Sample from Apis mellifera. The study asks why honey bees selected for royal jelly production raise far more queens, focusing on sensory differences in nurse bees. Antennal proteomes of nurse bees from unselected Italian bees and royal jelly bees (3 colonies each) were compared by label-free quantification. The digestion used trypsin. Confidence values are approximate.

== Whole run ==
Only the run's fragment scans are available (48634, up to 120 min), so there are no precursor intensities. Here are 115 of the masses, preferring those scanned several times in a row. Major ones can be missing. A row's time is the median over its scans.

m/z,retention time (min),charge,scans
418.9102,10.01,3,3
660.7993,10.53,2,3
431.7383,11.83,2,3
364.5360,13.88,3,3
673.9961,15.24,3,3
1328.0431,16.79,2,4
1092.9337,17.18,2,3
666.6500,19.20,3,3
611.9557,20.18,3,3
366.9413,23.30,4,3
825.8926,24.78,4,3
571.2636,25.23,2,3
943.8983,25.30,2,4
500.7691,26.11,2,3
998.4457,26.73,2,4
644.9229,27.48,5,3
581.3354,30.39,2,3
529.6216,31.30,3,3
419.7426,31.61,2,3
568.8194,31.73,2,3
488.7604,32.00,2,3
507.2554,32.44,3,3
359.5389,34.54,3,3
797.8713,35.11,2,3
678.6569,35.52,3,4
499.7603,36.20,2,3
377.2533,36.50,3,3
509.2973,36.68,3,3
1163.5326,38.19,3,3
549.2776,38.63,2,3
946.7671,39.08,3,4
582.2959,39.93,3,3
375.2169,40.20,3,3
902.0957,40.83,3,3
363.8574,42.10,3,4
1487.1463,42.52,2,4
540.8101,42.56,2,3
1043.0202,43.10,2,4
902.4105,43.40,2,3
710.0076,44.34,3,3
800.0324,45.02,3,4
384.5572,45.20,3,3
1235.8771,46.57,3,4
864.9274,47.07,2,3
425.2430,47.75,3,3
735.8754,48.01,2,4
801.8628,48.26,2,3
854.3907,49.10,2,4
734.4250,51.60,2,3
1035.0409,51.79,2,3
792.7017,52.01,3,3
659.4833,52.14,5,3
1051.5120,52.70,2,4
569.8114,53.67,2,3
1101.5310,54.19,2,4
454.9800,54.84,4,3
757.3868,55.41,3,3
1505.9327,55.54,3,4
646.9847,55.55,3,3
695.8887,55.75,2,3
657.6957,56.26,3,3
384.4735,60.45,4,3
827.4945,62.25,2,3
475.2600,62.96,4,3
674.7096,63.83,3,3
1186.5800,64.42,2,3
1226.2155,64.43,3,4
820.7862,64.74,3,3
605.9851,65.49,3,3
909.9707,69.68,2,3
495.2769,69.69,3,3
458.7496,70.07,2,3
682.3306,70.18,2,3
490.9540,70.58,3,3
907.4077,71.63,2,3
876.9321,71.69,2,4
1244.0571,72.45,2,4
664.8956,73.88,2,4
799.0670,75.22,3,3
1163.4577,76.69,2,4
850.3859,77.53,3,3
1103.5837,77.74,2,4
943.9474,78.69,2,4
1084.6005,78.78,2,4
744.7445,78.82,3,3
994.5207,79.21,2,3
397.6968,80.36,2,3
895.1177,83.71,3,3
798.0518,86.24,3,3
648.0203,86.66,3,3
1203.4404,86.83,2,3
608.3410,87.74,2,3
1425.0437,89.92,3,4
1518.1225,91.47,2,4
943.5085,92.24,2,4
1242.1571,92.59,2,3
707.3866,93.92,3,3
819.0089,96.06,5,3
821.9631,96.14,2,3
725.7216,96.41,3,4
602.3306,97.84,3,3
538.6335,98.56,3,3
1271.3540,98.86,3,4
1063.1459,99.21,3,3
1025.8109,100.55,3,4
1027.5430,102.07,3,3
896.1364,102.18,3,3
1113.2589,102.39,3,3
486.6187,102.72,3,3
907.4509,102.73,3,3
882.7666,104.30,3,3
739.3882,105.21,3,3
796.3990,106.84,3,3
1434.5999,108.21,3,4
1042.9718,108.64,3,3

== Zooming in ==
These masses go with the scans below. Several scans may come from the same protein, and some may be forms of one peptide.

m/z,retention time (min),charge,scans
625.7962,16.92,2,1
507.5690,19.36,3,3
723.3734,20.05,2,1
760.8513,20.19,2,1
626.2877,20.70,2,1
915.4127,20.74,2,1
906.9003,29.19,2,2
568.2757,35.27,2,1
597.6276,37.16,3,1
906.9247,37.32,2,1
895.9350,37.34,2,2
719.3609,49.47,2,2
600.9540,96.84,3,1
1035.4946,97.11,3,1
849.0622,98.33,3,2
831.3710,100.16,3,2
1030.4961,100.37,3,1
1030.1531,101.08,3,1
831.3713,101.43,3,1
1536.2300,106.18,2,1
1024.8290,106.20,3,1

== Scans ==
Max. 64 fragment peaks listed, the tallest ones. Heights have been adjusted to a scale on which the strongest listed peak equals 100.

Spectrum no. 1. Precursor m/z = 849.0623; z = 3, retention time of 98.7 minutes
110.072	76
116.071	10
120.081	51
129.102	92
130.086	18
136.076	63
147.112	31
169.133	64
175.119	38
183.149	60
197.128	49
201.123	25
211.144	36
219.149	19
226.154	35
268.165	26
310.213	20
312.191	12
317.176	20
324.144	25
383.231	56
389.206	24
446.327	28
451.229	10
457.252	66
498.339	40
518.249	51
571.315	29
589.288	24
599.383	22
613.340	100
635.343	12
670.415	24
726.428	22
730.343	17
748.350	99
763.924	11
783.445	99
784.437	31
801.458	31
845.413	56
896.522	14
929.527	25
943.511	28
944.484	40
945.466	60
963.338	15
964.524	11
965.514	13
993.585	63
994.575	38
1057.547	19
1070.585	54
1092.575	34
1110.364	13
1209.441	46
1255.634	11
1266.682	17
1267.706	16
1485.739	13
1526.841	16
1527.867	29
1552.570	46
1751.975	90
Putative IDs: {"VFSFHDDDMDIDDPLGLGVGPQR": 0.90}
Assignments:
m/z 613.340: y6
m/z 783.445: y8
m/z 110.072: immonium H
m/z 457.252: y4
m/z 993.585: y10
m/z 120.081: immonium F
m/z 1209.441: b10
m/z 1552.570: b13
m/z 175.119: y1
m/z 268.165: int(PLG)
m/z 726.428: y7
m/z 219.149: a2
m/z 896.522: y9

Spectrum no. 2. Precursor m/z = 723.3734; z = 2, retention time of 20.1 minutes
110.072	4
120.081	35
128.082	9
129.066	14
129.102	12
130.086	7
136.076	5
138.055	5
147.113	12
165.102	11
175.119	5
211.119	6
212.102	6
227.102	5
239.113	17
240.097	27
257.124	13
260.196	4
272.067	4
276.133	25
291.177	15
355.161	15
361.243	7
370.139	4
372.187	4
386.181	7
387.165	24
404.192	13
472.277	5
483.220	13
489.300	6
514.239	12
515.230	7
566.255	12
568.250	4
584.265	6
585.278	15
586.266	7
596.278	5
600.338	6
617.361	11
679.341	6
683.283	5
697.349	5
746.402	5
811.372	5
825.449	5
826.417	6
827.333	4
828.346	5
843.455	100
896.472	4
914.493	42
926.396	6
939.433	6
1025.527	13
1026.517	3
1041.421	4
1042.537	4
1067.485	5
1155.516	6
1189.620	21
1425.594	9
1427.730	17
Putative IDs: {"QQFQAPEQQTLK": 0.99}
Assignments:
m/z 843.455: y7
m/z 914.493: y8
m/z 120.081: immonium F
m/z 240.097: b2-NH3
m/z 276.133: int(QF)
m/z 387.165: b3-NH3
m/z 1189.620: y10
m/z 239.113: b2-H2O
m/z 355.161: int(PEQ)
m/z 585.278: b5-H2O
m/z 1025.527: y9-NH3
m/z 404.192: b3
m/z 257.124: b2
m/z 483.220: int(PEQQ)
m/z 129.102: y1-H2O
m/z 147.113: y1
m/z 514.239: b4-H2O
m/z 617.361: y5
m/z 361.243: y3
m/z 386.181: b3-H2O
m/z 586.266: b5-NH3
m/z 130.086: y1-NH3
m/z 489.300: y4
m/z 939.433: b8-H2O
m/z 600.338: y5-NH3
m/z 584.265: int(PEQQT)
m/z 825.449: y7-H2O
m/z 811.372: b7-H2O
m/z 746.402: y6
m/z 227.102: int(PE)
m/z 472.277: y4-NH3
m/z 697.349: int(PEQQTL)
m/z 1067.485: b9-H2O
m/z 260.196: y2

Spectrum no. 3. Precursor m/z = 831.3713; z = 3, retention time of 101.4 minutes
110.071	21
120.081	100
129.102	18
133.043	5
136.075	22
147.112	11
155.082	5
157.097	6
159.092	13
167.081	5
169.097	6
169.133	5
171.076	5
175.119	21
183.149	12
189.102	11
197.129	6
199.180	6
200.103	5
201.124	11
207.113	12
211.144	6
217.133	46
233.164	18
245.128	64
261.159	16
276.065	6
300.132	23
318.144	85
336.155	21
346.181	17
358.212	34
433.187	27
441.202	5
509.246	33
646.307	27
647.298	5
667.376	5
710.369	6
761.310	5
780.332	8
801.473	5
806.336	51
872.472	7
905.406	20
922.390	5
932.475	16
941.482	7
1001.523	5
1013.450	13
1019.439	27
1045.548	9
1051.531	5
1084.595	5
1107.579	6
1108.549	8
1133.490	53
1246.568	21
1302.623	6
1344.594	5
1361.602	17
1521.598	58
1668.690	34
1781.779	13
Putative IDs: {"FSTMPFLFC(cam)DINNVC(cam)HYGNR": 0.99}
Assignments:
m/z 120.081: immonium F
m/z 318.144: b3-H2O
m/z 245.128: int(PF)
m/z 1133.490: y9
m/z 806.336: y6
m/z 217.133: int(PF-CO)
m/z 1668.690: y13
m/z 358.212: int(PFL)
m/z 509.246: y4
m/z 1019.439: y8
m/z 646.307: y5
m/z 136.075: immonium Y
m/z 110.071: immonium H
m/z 1246.568: y10
m/z 175.119: y1
m/z 336.155: b3
m/z 905.406: y7
m/z 233.164: int(FL-CO)
m/z 346.181: y3
m/z 1361.602: y11
m/z 261.159: int(FL)
m/z 1781.779: y14
m/z 1013.450: y16++
m/z 207.113: a2
m/z 276.065: int(C(cam)D)
m/z 1344.594: y11-NH3
m/z 761.310: y12++
m/z 133.043: immonium C(cam)

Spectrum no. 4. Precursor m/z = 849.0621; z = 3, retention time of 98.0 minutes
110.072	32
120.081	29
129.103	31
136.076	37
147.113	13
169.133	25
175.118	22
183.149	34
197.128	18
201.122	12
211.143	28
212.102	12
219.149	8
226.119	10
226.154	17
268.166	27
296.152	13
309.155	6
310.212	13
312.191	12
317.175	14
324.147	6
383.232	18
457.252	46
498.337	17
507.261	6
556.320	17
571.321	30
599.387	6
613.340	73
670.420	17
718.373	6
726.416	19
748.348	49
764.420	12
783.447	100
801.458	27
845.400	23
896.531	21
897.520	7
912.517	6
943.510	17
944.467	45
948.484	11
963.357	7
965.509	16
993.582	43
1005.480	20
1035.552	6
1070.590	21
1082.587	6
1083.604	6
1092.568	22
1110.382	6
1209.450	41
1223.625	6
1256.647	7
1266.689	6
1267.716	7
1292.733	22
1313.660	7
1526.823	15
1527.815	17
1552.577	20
Same precursor as scan 1. The peaks in common include that scan's b10, b13, y1, y4, y6, y8, y9 and y10.
Putative IDs: {"VFSFHDDDMDIDDPLGLGVGPQR": 0.90}
Assignments:
m/z 783.447: y8
m/z 613.340: y6
m/z 457.252: y4
m/z 993.582: y10
m/z 1209.450: b10
m/z 110.072: immonium H
m/z 120.081: immonium F
m/z 268.166: int(PLG)
m/z 175.118: y1
m/z 896.531: y9
m/z 1552.577: b13
m/z 556.320: y5
m/z 219.149: a2
m/z 1223.625: y12

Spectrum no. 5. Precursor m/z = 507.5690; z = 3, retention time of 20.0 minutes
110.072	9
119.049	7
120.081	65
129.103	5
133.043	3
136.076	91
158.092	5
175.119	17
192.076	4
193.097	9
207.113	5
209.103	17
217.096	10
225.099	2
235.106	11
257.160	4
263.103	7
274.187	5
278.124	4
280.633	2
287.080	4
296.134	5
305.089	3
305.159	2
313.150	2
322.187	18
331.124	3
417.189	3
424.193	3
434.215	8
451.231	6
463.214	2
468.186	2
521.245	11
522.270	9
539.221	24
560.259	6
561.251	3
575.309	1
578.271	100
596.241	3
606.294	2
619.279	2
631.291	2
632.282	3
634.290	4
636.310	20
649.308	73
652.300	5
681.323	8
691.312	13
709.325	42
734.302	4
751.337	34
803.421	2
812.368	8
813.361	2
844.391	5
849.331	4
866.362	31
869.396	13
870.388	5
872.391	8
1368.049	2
Putative IDs: {"AHSQDLGYAGSC(cam)VR": 0.99}
Assignments:
m/z 578.271: y5
m/z 136.076: immonium Y
m/z 649.308: y6
m/z 709.325: b7
m/z 539.221: b5
m/z 175.119: y1
m/z 209.103: b2
m/z 869.396: y8
m/z 691.312: b7-H2O
m/z 235.106: int(YA)
m/z 521.245: y4
m/z 110.072: immonium H
m/z 434.215: y3
m/z 812.368: y7
m/z 872.391: b8
m/z 560.259: y5-H2O
m/z 274.187: y2
m/z 207.113: int(YA-CO)
m/z 844.391: a8
m/z 158.092: y1-NH3
m/z 652.300: b6
m/z 296.134: b3
m/z 287.080: int(GSC(cam)-H2O)
m/z 278.124: b3-H2O
m/z 257.160: y2-NH3
m/z 634.290: b6-H2O
m/z 417.189: y3-NH3
m/z 632.282: y6-NH3
m/z 561.251: y5-NH3
m/z 331.124: int(SQD)
m/z 305.089: int(GSC(cam))
m/z 424.193: b4
m/z 133.043: immonium C(cam)
m/z 225.099: int(HS)
m/z 631.291: y6-H2O
m/z 468.186: int(HSQD)
m/z 463.214: b9-H2O++
m/z 280.633: y5-H2O++
Probably mixed in: FDDNAEFR (2+), giving b2 263.103, y2 322.187, y3 451.231, y4 522.270, y5 636.310, y6 751.337, y7 866.362

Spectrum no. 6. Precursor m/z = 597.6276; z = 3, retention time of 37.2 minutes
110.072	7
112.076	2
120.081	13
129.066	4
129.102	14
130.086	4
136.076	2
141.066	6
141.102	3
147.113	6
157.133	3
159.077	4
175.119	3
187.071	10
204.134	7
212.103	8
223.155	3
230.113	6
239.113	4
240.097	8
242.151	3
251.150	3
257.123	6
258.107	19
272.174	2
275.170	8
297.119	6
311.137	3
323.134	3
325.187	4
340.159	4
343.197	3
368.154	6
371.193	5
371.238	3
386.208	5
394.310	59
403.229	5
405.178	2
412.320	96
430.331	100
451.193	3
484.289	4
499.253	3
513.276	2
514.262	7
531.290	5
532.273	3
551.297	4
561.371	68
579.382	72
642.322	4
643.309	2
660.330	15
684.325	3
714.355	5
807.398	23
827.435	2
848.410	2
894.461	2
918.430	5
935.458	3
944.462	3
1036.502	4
Putative IDs: {"ADALQQGATQFEQQAGK": 0.99}
Assignments:
m/z 807.398: y7
m/z 258.107: b3
m/z 660.330: y6
m/z 129.102: y1-H2O
m/z 120.081: immonium F
m/z 187.071: b2
m/z 240.097: b3-H2O
m/z 275.170: y3
m/z 204.134: y2
m/z 514.262: y5-NH3
m/z 230.113: a3
m/z 257.123: int(QGA)
m/z 147.113: y1
m/z 386.208: y4-NH3
m/z 918.430: y8-NH3
m/z 403.229: y4
m/z 531.290: y5
m/z 371.193: b4
m/z 159.077: a2
m/z 642.322: y6-H2O
m/z 1036.502: y9
m/z 130.086: y1-NH3
m/z 684.325: b7
m/z 935.458: y8
m/z 499.253: b5
m/z 343.197: a4
m/z 405.178: int(QFE)
m/z 643.309: y6-NH3

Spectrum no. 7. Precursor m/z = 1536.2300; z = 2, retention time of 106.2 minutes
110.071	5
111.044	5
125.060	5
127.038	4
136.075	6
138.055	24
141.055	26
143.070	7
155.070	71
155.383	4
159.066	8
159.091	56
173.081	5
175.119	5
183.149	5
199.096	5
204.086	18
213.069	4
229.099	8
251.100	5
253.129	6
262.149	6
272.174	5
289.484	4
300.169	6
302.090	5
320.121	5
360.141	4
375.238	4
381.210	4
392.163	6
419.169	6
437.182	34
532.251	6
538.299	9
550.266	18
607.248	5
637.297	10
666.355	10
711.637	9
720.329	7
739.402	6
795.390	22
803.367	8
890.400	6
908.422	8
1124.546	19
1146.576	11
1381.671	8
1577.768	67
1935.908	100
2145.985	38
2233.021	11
Putative IDs: no peptide assigned

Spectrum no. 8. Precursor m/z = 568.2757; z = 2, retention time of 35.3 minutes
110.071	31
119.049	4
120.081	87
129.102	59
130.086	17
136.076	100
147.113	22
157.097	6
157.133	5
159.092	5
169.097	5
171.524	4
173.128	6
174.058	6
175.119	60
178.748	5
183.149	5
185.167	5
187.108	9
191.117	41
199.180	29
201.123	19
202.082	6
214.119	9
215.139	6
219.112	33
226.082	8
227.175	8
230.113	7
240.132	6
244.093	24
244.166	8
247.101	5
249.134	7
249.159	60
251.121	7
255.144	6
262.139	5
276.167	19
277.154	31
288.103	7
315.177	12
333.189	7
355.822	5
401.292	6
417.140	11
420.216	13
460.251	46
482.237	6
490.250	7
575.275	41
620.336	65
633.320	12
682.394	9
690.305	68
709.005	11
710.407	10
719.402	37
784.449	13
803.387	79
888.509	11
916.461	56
Putative IDs: {"(ac)-MNEVSISSAR": 0.99}
Assignments:
m/z 620.336: y6
m/z 175.119: y1
m/z 719.402: y7
m/z 420.216: y4
m/z 315.177: y3-H2O
m/z 417.140: b3
m/z 288.103: b2
m/z 333.189: y3
m/z 174.058: b1
Probably mixed in: AFIIDDGVER (2+), giving b2 219.112, y4 460.251, y5 575.275, y6 690.305, y7 803.387

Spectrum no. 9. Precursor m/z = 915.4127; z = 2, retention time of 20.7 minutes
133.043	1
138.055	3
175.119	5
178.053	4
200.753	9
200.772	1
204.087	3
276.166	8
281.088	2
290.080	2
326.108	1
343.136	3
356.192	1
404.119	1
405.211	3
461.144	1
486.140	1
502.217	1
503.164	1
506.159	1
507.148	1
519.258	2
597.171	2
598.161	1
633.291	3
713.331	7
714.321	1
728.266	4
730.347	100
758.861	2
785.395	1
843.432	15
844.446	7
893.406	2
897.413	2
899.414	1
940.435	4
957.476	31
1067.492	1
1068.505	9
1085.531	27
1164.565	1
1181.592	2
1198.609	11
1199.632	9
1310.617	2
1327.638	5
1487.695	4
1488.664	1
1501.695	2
Putative IDs: {"GNGNC(cam)ELQNLPNNETR": 0.99}
Assignments:
m/z 730.347: y6
m/z 957.476: y8
m/z 1085.531: y9
m/z 843.432: y7
m/z 1198.609: y10
m/z 1068.505: y9-NH3
m/z 276.166: y2
m/z 713.331: y6-NH3
m/z 175.119: y1
m/z 1327.638: y11
m/z 940.435: y8-NH3
m/z 1487.695: y12
m/z 728.266: b7-NH3
m/z 633.291: y5
m/z 405.211: y3
m/z 343.136: b4
m/z 290.080: int(C(cam)E)
m/z 519.258: y4
m/z 1310.617: y11-NH3
m/z 1181.592: y10-NH3
m/z 133.043: immonium C(cam)
m/z 356.192: int(LQN)
m/z 486.140: b5-NH3
m/z 502.217: y4-NH3
m/z 461.144: int(GNC(cam)E)
m/z 503.164: b5
m/z 326.108: b4-NH3

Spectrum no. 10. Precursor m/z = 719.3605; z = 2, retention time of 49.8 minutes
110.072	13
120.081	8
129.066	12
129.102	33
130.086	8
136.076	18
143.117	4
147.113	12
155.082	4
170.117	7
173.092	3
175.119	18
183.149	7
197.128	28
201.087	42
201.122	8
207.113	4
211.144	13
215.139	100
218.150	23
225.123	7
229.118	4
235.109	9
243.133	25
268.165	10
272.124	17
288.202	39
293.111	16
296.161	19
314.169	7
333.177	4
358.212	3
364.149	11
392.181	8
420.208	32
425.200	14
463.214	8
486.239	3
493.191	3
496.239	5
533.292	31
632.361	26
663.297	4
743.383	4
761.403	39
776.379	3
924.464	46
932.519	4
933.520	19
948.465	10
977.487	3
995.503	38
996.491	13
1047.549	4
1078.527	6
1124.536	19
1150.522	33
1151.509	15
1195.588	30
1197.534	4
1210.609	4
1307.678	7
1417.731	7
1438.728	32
Putative IDs: {"EIAEAYEVLSDAK": 0.99}
Assignments:
m/z 215.139: a2
m/z 924.464: y8
m/z 201.087: int(AE)
m/z 761.403: y7
m/z 995.503: y9
m/z 129.102: y1-H2O
m/z 420.208: y4
m/z 533.292: y5
m/z 1195.588: y11
m/z 632.361: y6
m/z 243.133: b2
m/z 218.150: y2
m/z 1124.536: y10
m/z 296.161: b3-H2O
m/z 136.076: immonium Y
m/z 272.124: int(AEA)
m/z 293.111: int(YE)
m/z 425.200: b4-H2O
m/z 147.113: y1
m/z 364.149: int(EAY)
m/z 235.109: int(AY)
m/z 130.086: y1-NH3
m/z 392.181: int(YEV)
m/z 201.122: y2-NH3
m/z 314.169: b3
m/z 225.123: b2-H2O
m/z 496.239: b5-H2O
m/z 333.177: y3
m/z 229.118: int(EV)
m/z 207.113: int(AY-CO)
m/z 173.092: int(AE-CO)
m/z 493.191: int(EAYE)
m/z 977.487: y9-H2O

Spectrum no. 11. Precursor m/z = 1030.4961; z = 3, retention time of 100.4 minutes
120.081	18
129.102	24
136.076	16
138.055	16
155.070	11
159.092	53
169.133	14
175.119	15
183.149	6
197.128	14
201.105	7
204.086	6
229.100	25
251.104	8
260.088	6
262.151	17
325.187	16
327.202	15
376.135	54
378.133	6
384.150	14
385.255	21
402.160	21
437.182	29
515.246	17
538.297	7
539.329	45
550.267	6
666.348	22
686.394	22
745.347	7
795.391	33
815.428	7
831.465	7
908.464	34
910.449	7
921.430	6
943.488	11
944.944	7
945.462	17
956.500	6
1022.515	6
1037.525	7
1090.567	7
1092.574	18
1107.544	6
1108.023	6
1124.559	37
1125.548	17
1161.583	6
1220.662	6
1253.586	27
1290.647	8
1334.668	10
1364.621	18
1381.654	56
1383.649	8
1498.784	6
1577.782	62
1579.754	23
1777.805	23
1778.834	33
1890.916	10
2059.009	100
Putative IDs: {"SYWLSTTSPIPM(ox)MPVQESEIEQYISR with an M+1 precursor": 0.35, "SYWLSTTSPIPMM(ox)PVQESEIEQYISR with an M+1 precursor": 0.30, "SYWLSTTSPIP(ox)MMPVQESEIEQYISR with an M+1 precursor": 0.15, "SYWLSTTSP(ox)IPMMPVQESEIEQYISR with an M+1 precursor": 0.15}
Assignments, taking the likeliest candidate:
m/z 1577.782: y13
m/z 1381.654: y11
m/z 376.135: int(PM(ox)M)
m/z 159.092: immonium W
m/z 1124.559: y9
m/z 795.391: y6
m/z 437.182: b3
m/z 1253.586: y10
m/z 666.348: y5
m/z 1364.621: y11-NH3
m/z 262.151: y2
m/z 1125.548: y19++
m/z 136.076: immonium Y
m/z 325.187: int(PVQ)
m/z 175.119: y1
m/z 251.104: b2
m/z 538.297: y4
m/z 1037.525: y8
m/z 1107.544: y9-NH3
m/z 550.267: b4

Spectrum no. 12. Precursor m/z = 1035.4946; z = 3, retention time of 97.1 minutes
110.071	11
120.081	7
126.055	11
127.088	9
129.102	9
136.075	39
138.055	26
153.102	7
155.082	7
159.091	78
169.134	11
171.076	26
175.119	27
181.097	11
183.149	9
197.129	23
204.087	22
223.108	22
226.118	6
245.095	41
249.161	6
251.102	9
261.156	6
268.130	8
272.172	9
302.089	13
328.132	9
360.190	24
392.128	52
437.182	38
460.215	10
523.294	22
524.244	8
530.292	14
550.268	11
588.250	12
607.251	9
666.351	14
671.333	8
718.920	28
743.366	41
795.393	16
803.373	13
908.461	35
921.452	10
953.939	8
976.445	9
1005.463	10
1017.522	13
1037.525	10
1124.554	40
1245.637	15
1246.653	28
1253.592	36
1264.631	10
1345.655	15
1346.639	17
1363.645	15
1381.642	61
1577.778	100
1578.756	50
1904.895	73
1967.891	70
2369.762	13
Putative IDs: {"SYWLSTTSPIPM(ox)M(ox)PVQESEIEQYISR": 0.90}
Assignments:
m/z 1577.778: y13
m/z 159.091: immonium W
m/z 1904.895: y16-CH4SO
m/z 1381.642: y11
m/z 392.128: int(PM(ox)M(ox))
m/z 1124.554: y9
m/z 136.075: immonium Y
m/z 437.182: b3
m/z 1253.592: y10
m/z 175.119: y1
m/z 223.108: a2
m/z 795.393: y6
m/z 1363.645: y11-H2O
m/z 666.351: y5
m/z 588.250: int(PM(ox)M(ox)PV)
m/z 550.268: b4
m/z 1037.525: y8
m/z 1005.463: b9-H2O
m/z 251.102: b2
m/z 976.445: y16-NH3++

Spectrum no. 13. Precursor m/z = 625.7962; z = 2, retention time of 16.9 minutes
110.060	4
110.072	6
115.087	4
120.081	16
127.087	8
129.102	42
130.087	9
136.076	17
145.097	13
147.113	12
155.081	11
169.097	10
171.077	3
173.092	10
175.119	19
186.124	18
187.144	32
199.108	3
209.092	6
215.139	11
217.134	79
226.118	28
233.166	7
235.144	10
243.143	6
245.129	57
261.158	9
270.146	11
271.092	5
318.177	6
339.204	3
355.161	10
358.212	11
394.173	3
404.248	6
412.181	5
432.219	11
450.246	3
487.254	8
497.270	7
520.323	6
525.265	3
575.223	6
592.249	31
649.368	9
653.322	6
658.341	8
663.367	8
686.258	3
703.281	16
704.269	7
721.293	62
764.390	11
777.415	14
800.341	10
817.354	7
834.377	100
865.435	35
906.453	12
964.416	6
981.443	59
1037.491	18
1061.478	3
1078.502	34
Putative IDs: {"ATPFIEC(cam)NGNK": 0.99}
Assignments:
m/z 834.377: y7
m/z 217.134: int(PF-CO)
m/z 721.293: y6
m/z 981.443: y8
m/z 245.129: int(PF)
m/z 129.102: y1-H2O
m/z 1078.502: y9
m/z 592.249: y5
m/z 703.281: y6-H2O
m/z 120.081: immonium F
m/z 145.097: a2
m/z 147.113: y1
m/z 270.146: b3
m/z 358.212: int(PFI)
m/z 155.081: b2-H2O
m/z 432.219: y4
m/z 173.092: b2
m/z 261.158: y2
m/z 130.087: y1-NH3
m/z 487.254: int(PFIE)
m/z 817.354: y7-NH3
m/z 704.269: y6-NH3
m/z 575.223: y5-NH3
m/z 318.177: y3
m/z 964.416: y8-NH3
m/z 243.143: y2-H2O
m/z 199.108: int(TP)
m/z 1061.478: y9-NH3
Probably mixed in: TLMENSTASGIK (2+), giving b2 215.139, y4 404.248, y7 663.367, y8 777.415, y9 906.453, y10 1037.491

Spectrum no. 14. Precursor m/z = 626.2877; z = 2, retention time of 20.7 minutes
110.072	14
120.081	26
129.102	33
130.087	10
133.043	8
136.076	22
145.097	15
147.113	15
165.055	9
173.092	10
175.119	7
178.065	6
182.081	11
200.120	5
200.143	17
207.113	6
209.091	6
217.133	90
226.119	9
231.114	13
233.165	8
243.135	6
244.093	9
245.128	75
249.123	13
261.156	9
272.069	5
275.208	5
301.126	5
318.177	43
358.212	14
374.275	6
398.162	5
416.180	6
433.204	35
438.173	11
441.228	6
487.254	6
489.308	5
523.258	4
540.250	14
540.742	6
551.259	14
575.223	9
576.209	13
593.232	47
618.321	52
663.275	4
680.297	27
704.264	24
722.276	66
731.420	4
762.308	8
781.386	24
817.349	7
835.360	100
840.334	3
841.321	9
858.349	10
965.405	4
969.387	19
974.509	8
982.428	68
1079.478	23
Against scan 13, the neutral mass is about 0.98 Da heavier. Shared peaks include scan 13's b2, y1, y2 and y3. Shifted by that mass: scan 13's y4 to 433.204, y5 to 593.232, y6 to 722.276, y7 to 835.360, y8 to 982.428.
Putative IDs: {"ATPFIEC(cam)N(deam)GNK": 0.98}
Assignments:
m/z 835.360: y7
m/z 217.133: int(PF-CO)
m/z 245.128: int(PF)
m/z 982.428: y8
m/z 722.276: y6
m/z 593.232: y5
m/z 318.177: y3
m/z 433.204: y4
m/z 129.102: y1-H2O
m/z 120.081: immonium F
m/z 704.264: y6-H2O
m/z 1079.478: y9
m/z 145.097: a2
m/z 147.113: y1
m/z 358.212: int(PFI)
m/z 576.209: y5-NH3
m/z 173.092: b2
m/z 130.087: y1-NH3
m/z 261.156: y2
m/z 133.043: immonium C(cam)
m/z 762.308: int(PFIEC(cam)N(deam))
m/z 817.349: y7-H2O
m/z 487.254: int(PFIE)
m/z 243.135: int(IE)
m/z 416.180: y4-NH3
m/z 965.405: y8-NH3

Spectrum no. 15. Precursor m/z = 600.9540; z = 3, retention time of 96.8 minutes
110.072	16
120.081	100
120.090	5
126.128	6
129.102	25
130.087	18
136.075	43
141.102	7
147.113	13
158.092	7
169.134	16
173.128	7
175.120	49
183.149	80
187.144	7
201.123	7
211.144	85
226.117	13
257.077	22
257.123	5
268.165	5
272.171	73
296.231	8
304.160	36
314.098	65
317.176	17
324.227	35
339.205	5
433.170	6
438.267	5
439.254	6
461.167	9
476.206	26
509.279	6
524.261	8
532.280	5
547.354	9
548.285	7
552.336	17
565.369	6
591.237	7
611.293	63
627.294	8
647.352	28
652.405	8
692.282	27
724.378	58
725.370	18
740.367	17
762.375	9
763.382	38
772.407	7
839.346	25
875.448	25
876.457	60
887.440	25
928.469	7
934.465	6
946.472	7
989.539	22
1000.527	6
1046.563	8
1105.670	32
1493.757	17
Putative IDs: {"LWEGYSLLFTDGDER": 0.90}
Assignments:
m/z 120.081: immonium F
m/z 272.171: a2
m/z 175.120: y1
m/z 136.075: immonium Y
m/z 304.160: y2
m/z 692.282: y6
m/z 476.206: y4
m/z 839.346: y7
m/z 524.261: y9-H2O++
m/z 591.237: y5
m/z 158.092: y1-NH3

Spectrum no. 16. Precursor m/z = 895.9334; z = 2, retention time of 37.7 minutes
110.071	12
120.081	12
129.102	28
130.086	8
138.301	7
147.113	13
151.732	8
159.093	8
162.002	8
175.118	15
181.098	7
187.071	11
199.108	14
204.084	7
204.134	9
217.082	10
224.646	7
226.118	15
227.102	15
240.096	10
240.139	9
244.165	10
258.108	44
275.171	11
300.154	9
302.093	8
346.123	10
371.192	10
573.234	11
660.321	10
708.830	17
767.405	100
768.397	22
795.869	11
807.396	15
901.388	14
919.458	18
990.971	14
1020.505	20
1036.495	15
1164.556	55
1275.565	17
Same neutral mass as scan 6, at another charge. Shared peaks include that scan's b3, b4, y1, y2, y3, y6, y7 and y9.
Putative IDs: {"ADALQQGATQFEQQAGK": 0.99}
Assignments:
m/z 1164.556: y11
m/z 258.108: b3
m/z 129.102: y1-H2O
m/z 807.396: y7
m/z 1036.495: y9
m/z 147.113: y1
m/z 120.081: immonium F
m/z 275.171: y3
m/z 187.071: b2
m/z 660.321: y6
m/z 371.192: b4
m/z 240.096: b3-H2O
m/z 204.134: y2
m/z 300.154: int(DAL)
m/z 130.086: y1-NH3

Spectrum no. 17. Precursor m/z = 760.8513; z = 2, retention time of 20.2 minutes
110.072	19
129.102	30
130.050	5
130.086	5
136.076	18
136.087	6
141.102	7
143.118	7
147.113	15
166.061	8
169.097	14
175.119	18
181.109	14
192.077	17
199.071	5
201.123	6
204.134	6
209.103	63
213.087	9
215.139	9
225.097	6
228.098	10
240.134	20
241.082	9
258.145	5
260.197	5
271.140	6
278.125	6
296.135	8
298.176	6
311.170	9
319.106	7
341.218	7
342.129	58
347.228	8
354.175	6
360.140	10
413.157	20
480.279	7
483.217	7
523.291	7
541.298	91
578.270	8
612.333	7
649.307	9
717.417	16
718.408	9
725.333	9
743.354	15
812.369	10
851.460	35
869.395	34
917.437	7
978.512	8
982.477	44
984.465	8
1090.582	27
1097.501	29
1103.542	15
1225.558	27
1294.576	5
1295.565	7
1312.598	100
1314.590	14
Same neutral mass as scan 5, at another charge and at about the same time. Recurring here: that scan's b2, b3, y1, y5, y6, y7 and y8.
Putative IDs: {"AHSQDLGYAGSC(cam)VR": 0.99}
Assignments:
m/z 1312.598: y12
m/z 209.103: b2
m/z 982.477: y9
m/z 869.395: y8
m/z 1097.501: y10
m/z 1225.558: y11
m/z 110.072: immonium H
m/z 136.076: immonium Y
m/z 175.119: y1
m/z 181.109: a2
m/z 812.369: y7
m/z 649.307: y6
m/z 725.333: y13++
m/z 296.135: b3
m/z 578.270: y5
m/z 1295.565: y12-NH3
m/z 225.097: int(HS)
m/z 278.125: b3-H2O
m/z 1294.576: y12-H2O

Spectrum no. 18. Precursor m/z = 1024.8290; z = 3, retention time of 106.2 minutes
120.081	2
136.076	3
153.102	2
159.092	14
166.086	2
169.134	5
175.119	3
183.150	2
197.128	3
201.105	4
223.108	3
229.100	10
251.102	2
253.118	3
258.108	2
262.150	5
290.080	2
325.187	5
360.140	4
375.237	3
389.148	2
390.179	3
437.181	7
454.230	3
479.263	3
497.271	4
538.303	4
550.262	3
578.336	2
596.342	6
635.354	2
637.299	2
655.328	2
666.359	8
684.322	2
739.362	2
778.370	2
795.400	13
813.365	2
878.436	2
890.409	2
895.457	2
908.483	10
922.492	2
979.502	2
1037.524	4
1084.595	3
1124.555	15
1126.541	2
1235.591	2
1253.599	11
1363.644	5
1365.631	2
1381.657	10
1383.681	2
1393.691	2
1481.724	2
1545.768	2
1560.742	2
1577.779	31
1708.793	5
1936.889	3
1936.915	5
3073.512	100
Against scan 12, the neutral mass is about 32.00 Da lighter. The peaks in common include scan 12's y1, y5, y6, y8, y9, y10, y11 and y13.
Putative IDs: {"SYWLSTTSPIPMMPVQESEIEQYISR": 0.99}
Assignments:
m/z 1577.779: y13
m/z 1124.555: y9
m/z 159.092: immonium W
m/z 795.400: y6
m/z 1253.599: y10
m/z 229.100: int(PM)
m/z 1381.657: y11
m/z 908.483: y7
m/z 666.359: y5
m/z 437.181: b3
m/z 325.187: int(PVQ)
m/z 262.150: y2
m/z 1936.915: y16
m/z 1363.644: y11-H2O
m/z 169.134: int(PV-CO)
m/z 360.140: int(PMM)
m/z 1037.524: y8
m/z 538.303: y4
m/z 201.105: int(PM-CO)
m/z 454.230: int(PVQE)
m/z 175.119: y1
m/z 197.128: int(PV)
m/z 136.076: immonium Y
m/z 375.237: y3
m/z 550.262: b4
m/z 223.108: a2
m/z 1235.591: y10-H2O
m/z 258.108: int(QE)
m/z 1560.742: y13-NH3
m/z 251.102: b2
m/z 684.322: int(PMMPVQ)
m/z 637.299: b5
m/z 778.370: y6-NH3

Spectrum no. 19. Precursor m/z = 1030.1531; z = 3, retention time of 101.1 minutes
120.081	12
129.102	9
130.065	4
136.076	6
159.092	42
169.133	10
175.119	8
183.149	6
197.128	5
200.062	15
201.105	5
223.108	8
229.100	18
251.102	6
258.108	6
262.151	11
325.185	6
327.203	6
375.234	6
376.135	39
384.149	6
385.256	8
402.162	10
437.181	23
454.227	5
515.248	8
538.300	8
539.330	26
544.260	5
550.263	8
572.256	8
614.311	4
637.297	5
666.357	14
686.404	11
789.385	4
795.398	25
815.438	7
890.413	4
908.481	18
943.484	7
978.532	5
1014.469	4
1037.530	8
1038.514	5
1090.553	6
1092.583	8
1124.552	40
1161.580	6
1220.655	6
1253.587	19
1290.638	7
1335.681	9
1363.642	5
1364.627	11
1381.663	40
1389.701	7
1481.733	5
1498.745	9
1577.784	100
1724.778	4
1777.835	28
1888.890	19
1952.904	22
Relative to scan 12, this peptide measures about 16.02 Da lighter. Shared peaks include that scan's y1, y5, y6, y8, y9, y10, y11 and y13.
Putative IDs: {"SYWLSTTSPIPMM(ox)PVQESEIEQYISR": 0.55, "SYWLSTTSPIPM(ox)MPVQESEIEQYISR": 0.35}
Assignments, taking the likeliest candidate:
m/z 1577.784: y13
m/z 159.092: immonium W
m/z 1381.663: y11
m/z 1124.552: y9
m/z 376.135: int(PMM(ox))
m/z 795.398: y6
m/z 437.181: b3
m/z 1952.904: y16
m/z 1253.587: y10
m/z 229.100: int(PM)
m/z 908.481: y7
m/z 666.357: y5
m/z 262.151: y2
m/z 1364.627: y11-NH3
m/z 169.133: int(PV-CO)
m/z 175.119: y1
m/z 1037.530: y8
m/z 538.300: y4
m/z 550.263: b4
m/z 572.256: int(PMM(ox)PV)
m/z 223.108: a2
m/z 375.234: y3
m/z 136.076: immonium Y
m/z 258.108: int(QE)
m/z 325.185: int(PVQ)
m/z 251.102: b2
m/z 637.297: b5
m/z 454.227: int(PVQE)
m/z 201.105: int(PM-CO)
m/z 1363.642: y11-H2O
m/z 197.128: int(PV)
m/z 789.385: y13++

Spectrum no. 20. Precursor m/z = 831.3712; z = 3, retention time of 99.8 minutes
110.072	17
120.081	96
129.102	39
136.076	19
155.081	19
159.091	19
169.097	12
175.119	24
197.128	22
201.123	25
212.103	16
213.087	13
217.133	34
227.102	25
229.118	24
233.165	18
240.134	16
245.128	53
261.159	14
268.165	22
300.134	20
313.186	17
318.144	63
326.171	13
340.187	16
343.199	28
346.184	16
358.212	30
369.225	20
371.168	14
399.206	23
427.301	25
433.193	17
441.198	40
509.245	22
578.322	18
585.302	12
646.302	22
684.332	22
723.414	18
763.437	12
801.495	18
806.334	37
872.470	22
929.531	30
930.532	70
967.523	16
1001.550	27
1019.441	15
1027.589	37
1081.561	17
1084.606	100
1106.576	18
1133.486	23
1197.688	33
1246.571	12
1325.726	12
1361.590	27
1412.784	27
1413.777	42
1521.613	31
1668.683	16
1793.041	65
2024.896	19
The same precursor as scan 3, but 2 min earlier. Recurring here: that scan's y4, y5, y6, y8, y9, y10, y11 and y13.
Putative IDs: {"FSTMPFLFC(cam)DINNVC(cam)HYGNR": 0.99}
Assignments:
m/z 120.081: immonium F
m/z 318.144: b3-H2O
m/z 806.334: y6
m/z 1521.613: y12
m/z 358.212: int(PFL)
m/z 1361.590: y11
m/z 175.119: y1
m/z 1133.486: y9
m/z 509.245: y4
m/z 646.302: y5
m/z 136.076: immonium Y
m/z 110.072: immonium H
m/z 1668.683: y13
m/z 346.184: y3
m/z 1019.441: y8
m/z 1246.571: y10
Probably mixed in: QITDMLPGIISQLGPEGVTQLKR (3+), giving b3 343.199, y7 801.495, y8 930.532, y9 1027.589, y10 1084.606, y11 1197.688, y13 1412.784

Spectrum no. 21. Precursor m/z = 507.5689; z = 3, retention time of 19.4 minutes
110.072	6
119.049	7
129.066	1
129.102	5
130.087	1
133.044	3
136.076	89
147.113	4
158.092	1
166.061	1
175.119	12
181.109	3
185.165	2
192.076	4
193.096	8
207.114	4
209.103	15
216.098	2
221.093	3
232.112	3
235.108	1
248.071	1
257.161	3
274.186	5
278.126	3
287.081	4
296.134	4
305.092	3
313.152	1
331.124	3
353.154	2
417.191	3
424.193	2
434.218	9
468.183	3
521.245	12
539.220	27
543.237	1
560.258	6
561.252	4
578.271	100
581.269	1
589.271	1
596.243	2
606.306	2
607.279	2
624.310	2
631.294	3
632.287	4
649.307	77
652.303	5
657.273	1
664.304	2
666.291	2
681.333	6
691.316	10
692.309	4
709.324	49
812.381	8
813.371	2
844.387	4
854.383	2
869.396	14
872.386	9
The same precursor as scan 5. Shared peaks include that scan's b8, y1, y2, y3, y4, y5, y6 and y8.
Putative IDs: {"AHSQDLGYAGSC(cam)VR": 0.99}
Assignments:
m/z 578.271: y5
m/z 136.076: immonium Y
m/z 649.307: y6
m/z 709.324: b7
m/z 539.220: b5
m/z 209.103: b2
m/z 869.396: y8
m/z 175.119: y1
m/z 521.245: y4
m/z 691.316: b7-H2O
m/z 434.218: y3
m/z 872.386: b8
m/z 193.096: int(GY-CO)
m/z 110.072: immonium H
m/z 681.333: a7
m/z 560.258: y5-H2O
m/z 652.303: b6
m/z 274.186: y2
m/z 296.134: b3
m/z 207.114: int(YA-CO)
m/z 844.387: a8
m/z 287.081: int(GSC(cam)-H2O)
m/z 632.287: y6-NH3
m/z 468.183: int(HSQD)
m/z 417.191: y3-NH3
m/z 257.161: y2-NH3
m/z 278.126: b3-H2O
m/z 631.294: y6-H2O
m/z 221.093: int(GY)
m/z 305.092: int(GSC(cam))
m/z 181.109: a2
m/z 331.124: int(SQD)
m/z 133.044: immonium C(cam)
m/z 353.154: int(HSQ)
m/z 216.098: int(SQ)
m/z 854.383: b8-H2O
m/z 624.310: a6
m/z 424.193: b4
m/z 235.108: int(YA)
m/z 158.092: y1-NH3
m/z 129.066: int(AG)
m/z 248.071: int(SC(cam))

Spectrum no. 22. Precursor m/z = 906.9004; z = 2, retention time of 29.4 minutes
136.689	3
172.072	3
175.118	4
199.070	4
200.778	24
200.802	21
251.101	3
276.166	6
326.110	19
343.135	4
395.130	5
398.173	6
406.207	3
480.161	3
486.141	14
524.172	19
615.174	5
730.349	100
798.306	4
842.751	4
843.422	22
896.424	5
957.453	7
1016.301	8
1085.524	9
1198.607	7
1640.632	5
Compared with scan 9, the neutral mass is about 17.02 Da lighter. Shared peaks include scan 9's y1, y2, y6, y7, y9 and y10. Shifted by that mass: scan 9's b4 to 326.110, b5 to 486.141.
Putative IDs: {"GNGN(-nh3)C(cam)ELQNLPNNETR": 0.60, "GN(-nh3)GNC(cam)ELQNLPNNETR": 0.10}
Assignments, taking the likeliest candidate:
m/z 730.349: y6
m/z 843.422: y7
m/z 326.110: b4
m/z 486.141: b5
m/z 1085.524: y9
m/z 1198.607: y10
m/z 957.453: y8
m/z 276.166: y2
m/z 615.174: b6
m/z 175.118: y1
m/z 172.072: b2

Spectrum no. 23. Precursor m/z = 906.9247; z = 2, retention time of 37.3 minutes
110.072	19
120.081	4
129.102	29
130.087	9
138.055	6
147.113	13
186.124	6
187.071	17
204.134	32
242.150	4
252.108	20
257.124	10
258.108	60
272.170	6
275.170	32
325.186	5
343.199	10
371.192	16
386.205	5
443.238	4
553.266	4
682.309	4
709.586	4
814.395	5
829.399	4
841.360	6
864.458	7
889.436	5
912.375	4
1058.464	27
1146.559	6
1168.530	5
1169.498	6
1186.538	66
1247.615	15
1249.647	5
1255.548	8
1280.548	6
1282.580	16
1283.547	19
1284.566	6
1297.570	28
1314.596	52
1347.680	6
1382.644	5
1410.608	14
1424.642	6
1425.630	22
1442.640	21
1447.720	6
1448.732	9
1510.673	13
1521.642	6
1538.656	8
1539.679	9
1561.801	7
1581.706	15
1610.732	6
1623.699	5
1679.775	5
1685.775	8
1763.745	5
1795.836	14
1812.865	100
Relative to scan 6, this peptide measures about 21.97 Da heavier. Shared peaks include scan 6's b2, b3, b4, y1, y2 and y3. Moved by the same mass: that scan's y6 to 682.309.
Putative IDs: {"ADALQQGATQFEQQAGK and a sodium ion in place of a proton (+21.982 Da), position not fixed by the fragments": 0.90}
Assignments:
m/z 1186.538: y11
m/z 258.108: b3
m/z 1314.596: y12
m/z 204.134: y2
m/z 275.170: y3
m/z 129.102: y1-H2O
m/z 1297.570: y12-NH3
m/z 1425.630: y13-NH3
m/z 1442.640: y13
m/z 187.071: b2
m/z 1282.580: b12
m/z 371.192: b4
m/z 1410.608: b13
m/z 147.113: y1
m/z 343.199: a4
m/z 257.124: int(QQ)
m/z 130.087: y1-NH3
m/z 1538.656: b14
m/z 1169.498: y11-NH3
m/z 1424.642: y13-H2O
m/z 1521.642: b14-NH3
m/z 186.124: y2-H2O
m/z 386.205: y4-NH3
m/z 1168.530: y11-H2O
m/z 242.150: int(LQ)
m/z 682.309: y6
m/z 120.081: immonium F

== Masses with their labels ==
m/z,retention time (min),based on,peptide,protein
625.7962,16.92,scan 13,ATPFIEC(cam)NGNK,Collagen alpha-1(IV) chain (A0A7M7R5C5)
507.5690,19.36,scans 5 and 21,AHSQDLGYAGSC(cam)VR,Collagen alpha-1(IV) chain (A0A7M7R5C5)
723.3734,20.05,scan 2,QQFQAPEQQTLK,Collagen alpha-1(IV) chain (A0A7M7R5C5)
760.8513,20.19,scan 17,AHSQDLGYAGSC(cam)VR,Collagen alpha-1(IV) chain (A0A7M7R5C5)
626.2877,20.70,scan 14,ATPFIEC(cam)N(deam)GNK,Collagen alpha-1(IV) chain (A0A7M7R5C5)
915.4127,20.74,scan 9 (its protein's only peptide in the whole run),GNGNC(cam)ELQNLPNNETR,Ester hydrolase C11orf54 homolog (A0A7M7R7E1) (rests on one peptide)
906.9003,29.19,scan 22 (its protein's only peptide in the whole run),GNGN(-nh3)C(cam)ELQNLPNNETR (uncertain),"Ester hydrolase C11orf54 homolog (A0A7M7R7E1), if the peptide is right (rests on one peptide)"
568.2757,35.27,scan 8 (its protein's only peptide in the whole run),(ac)-MNEVSISSAR,Protein enabled isoform X2 (A0A7M7IIN3) (rests on one peptide)
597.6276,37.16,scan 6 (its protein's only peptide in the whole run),ADALQQGATQFEQQAGK,Synaptobrevin-1 (A0A7M7FYN4) (rests on one peptide)
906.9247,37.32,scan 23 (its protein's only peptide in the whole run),ADALQQGATQFEQQAGK with a sodium ion in place of a proton (+21.982 Da) (unlocalised),Synaptobrevin-1 (A0A7M7FYN4) (rests on one peptide)
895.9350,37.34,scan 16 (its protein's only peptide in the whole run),ADALQQGATQFEQQAGK,Synaptobrevin-1 (A0A7M7FYN4) (rests on one peptide)
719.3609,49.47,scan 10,EIAEAYEVLSDAK,DnaJ protein homolog 1 (A0A7M7GTA9)
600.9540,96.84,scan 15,LWEGYSLLFTDGDER,Collagen alpha-1(IV) chain (A0A7M7R5C5)
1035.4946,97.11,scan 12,SYWLSTTSPIPM(ox)M(ox)PVQESEIEQYISR,Collagen alpha-1(IV) chain (A0A7M7R5C5)
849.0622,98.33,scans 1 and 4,VFSFHDDDMDIDDPLGLGVGPQR,DnaJ protein homolog 1 (A0A7M7GTA9)
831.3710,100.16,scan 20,FSTMPFLFC(cam)DINNVC(cam)HYGNR,Collagen alpha-1(IV) chain (A0A7M7R5C5)
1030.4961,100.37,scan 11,SYWLSTTSPIPM(ox)MPVQESEIEQYISR with an M+1 precursor (site uncertain),Collagen alpha-1(IV) chain (A0A7M7R5C5)
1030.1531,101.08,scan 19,SYWLSTTSPIPMM(ox)PVQESEIEQYISR (site uncertain),Collagen alpha-1(IV) chain (A0A7M7R5C5)
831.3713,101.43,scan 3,FSTMPFLFC(cam)DINNVC(cam)HYGNR,Collagen alpha-1(IV) chain (A0A7M7R5C5)
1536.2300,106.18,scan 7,unlabelled,-
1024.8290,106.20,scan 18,SYWLSTTSPIPMMPVQESEIEQYISR,Collagen alpha-1(IV) chain (A0A7M7R5C5)

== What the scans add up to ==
- Scans 1, 4 and 10: 2 peptides of DnaJ protein homolog 1 (411071, A0A7M7GTA9). These scans cover residues 47-59 and 122-144 of its 354 residues.
- Scans 2, 3, 5, 11, 12, 13, 14, 15, 17, 18, 19, 20 and 21: 6 peptides of Collagen alpha-1(IV) chain (LOC408552, A0A7M7R5C5). These scans cover residues 1728-1756, 1758-1777, 1781-1806, 1869-1879 and 1900-1911 of its 1929 residues.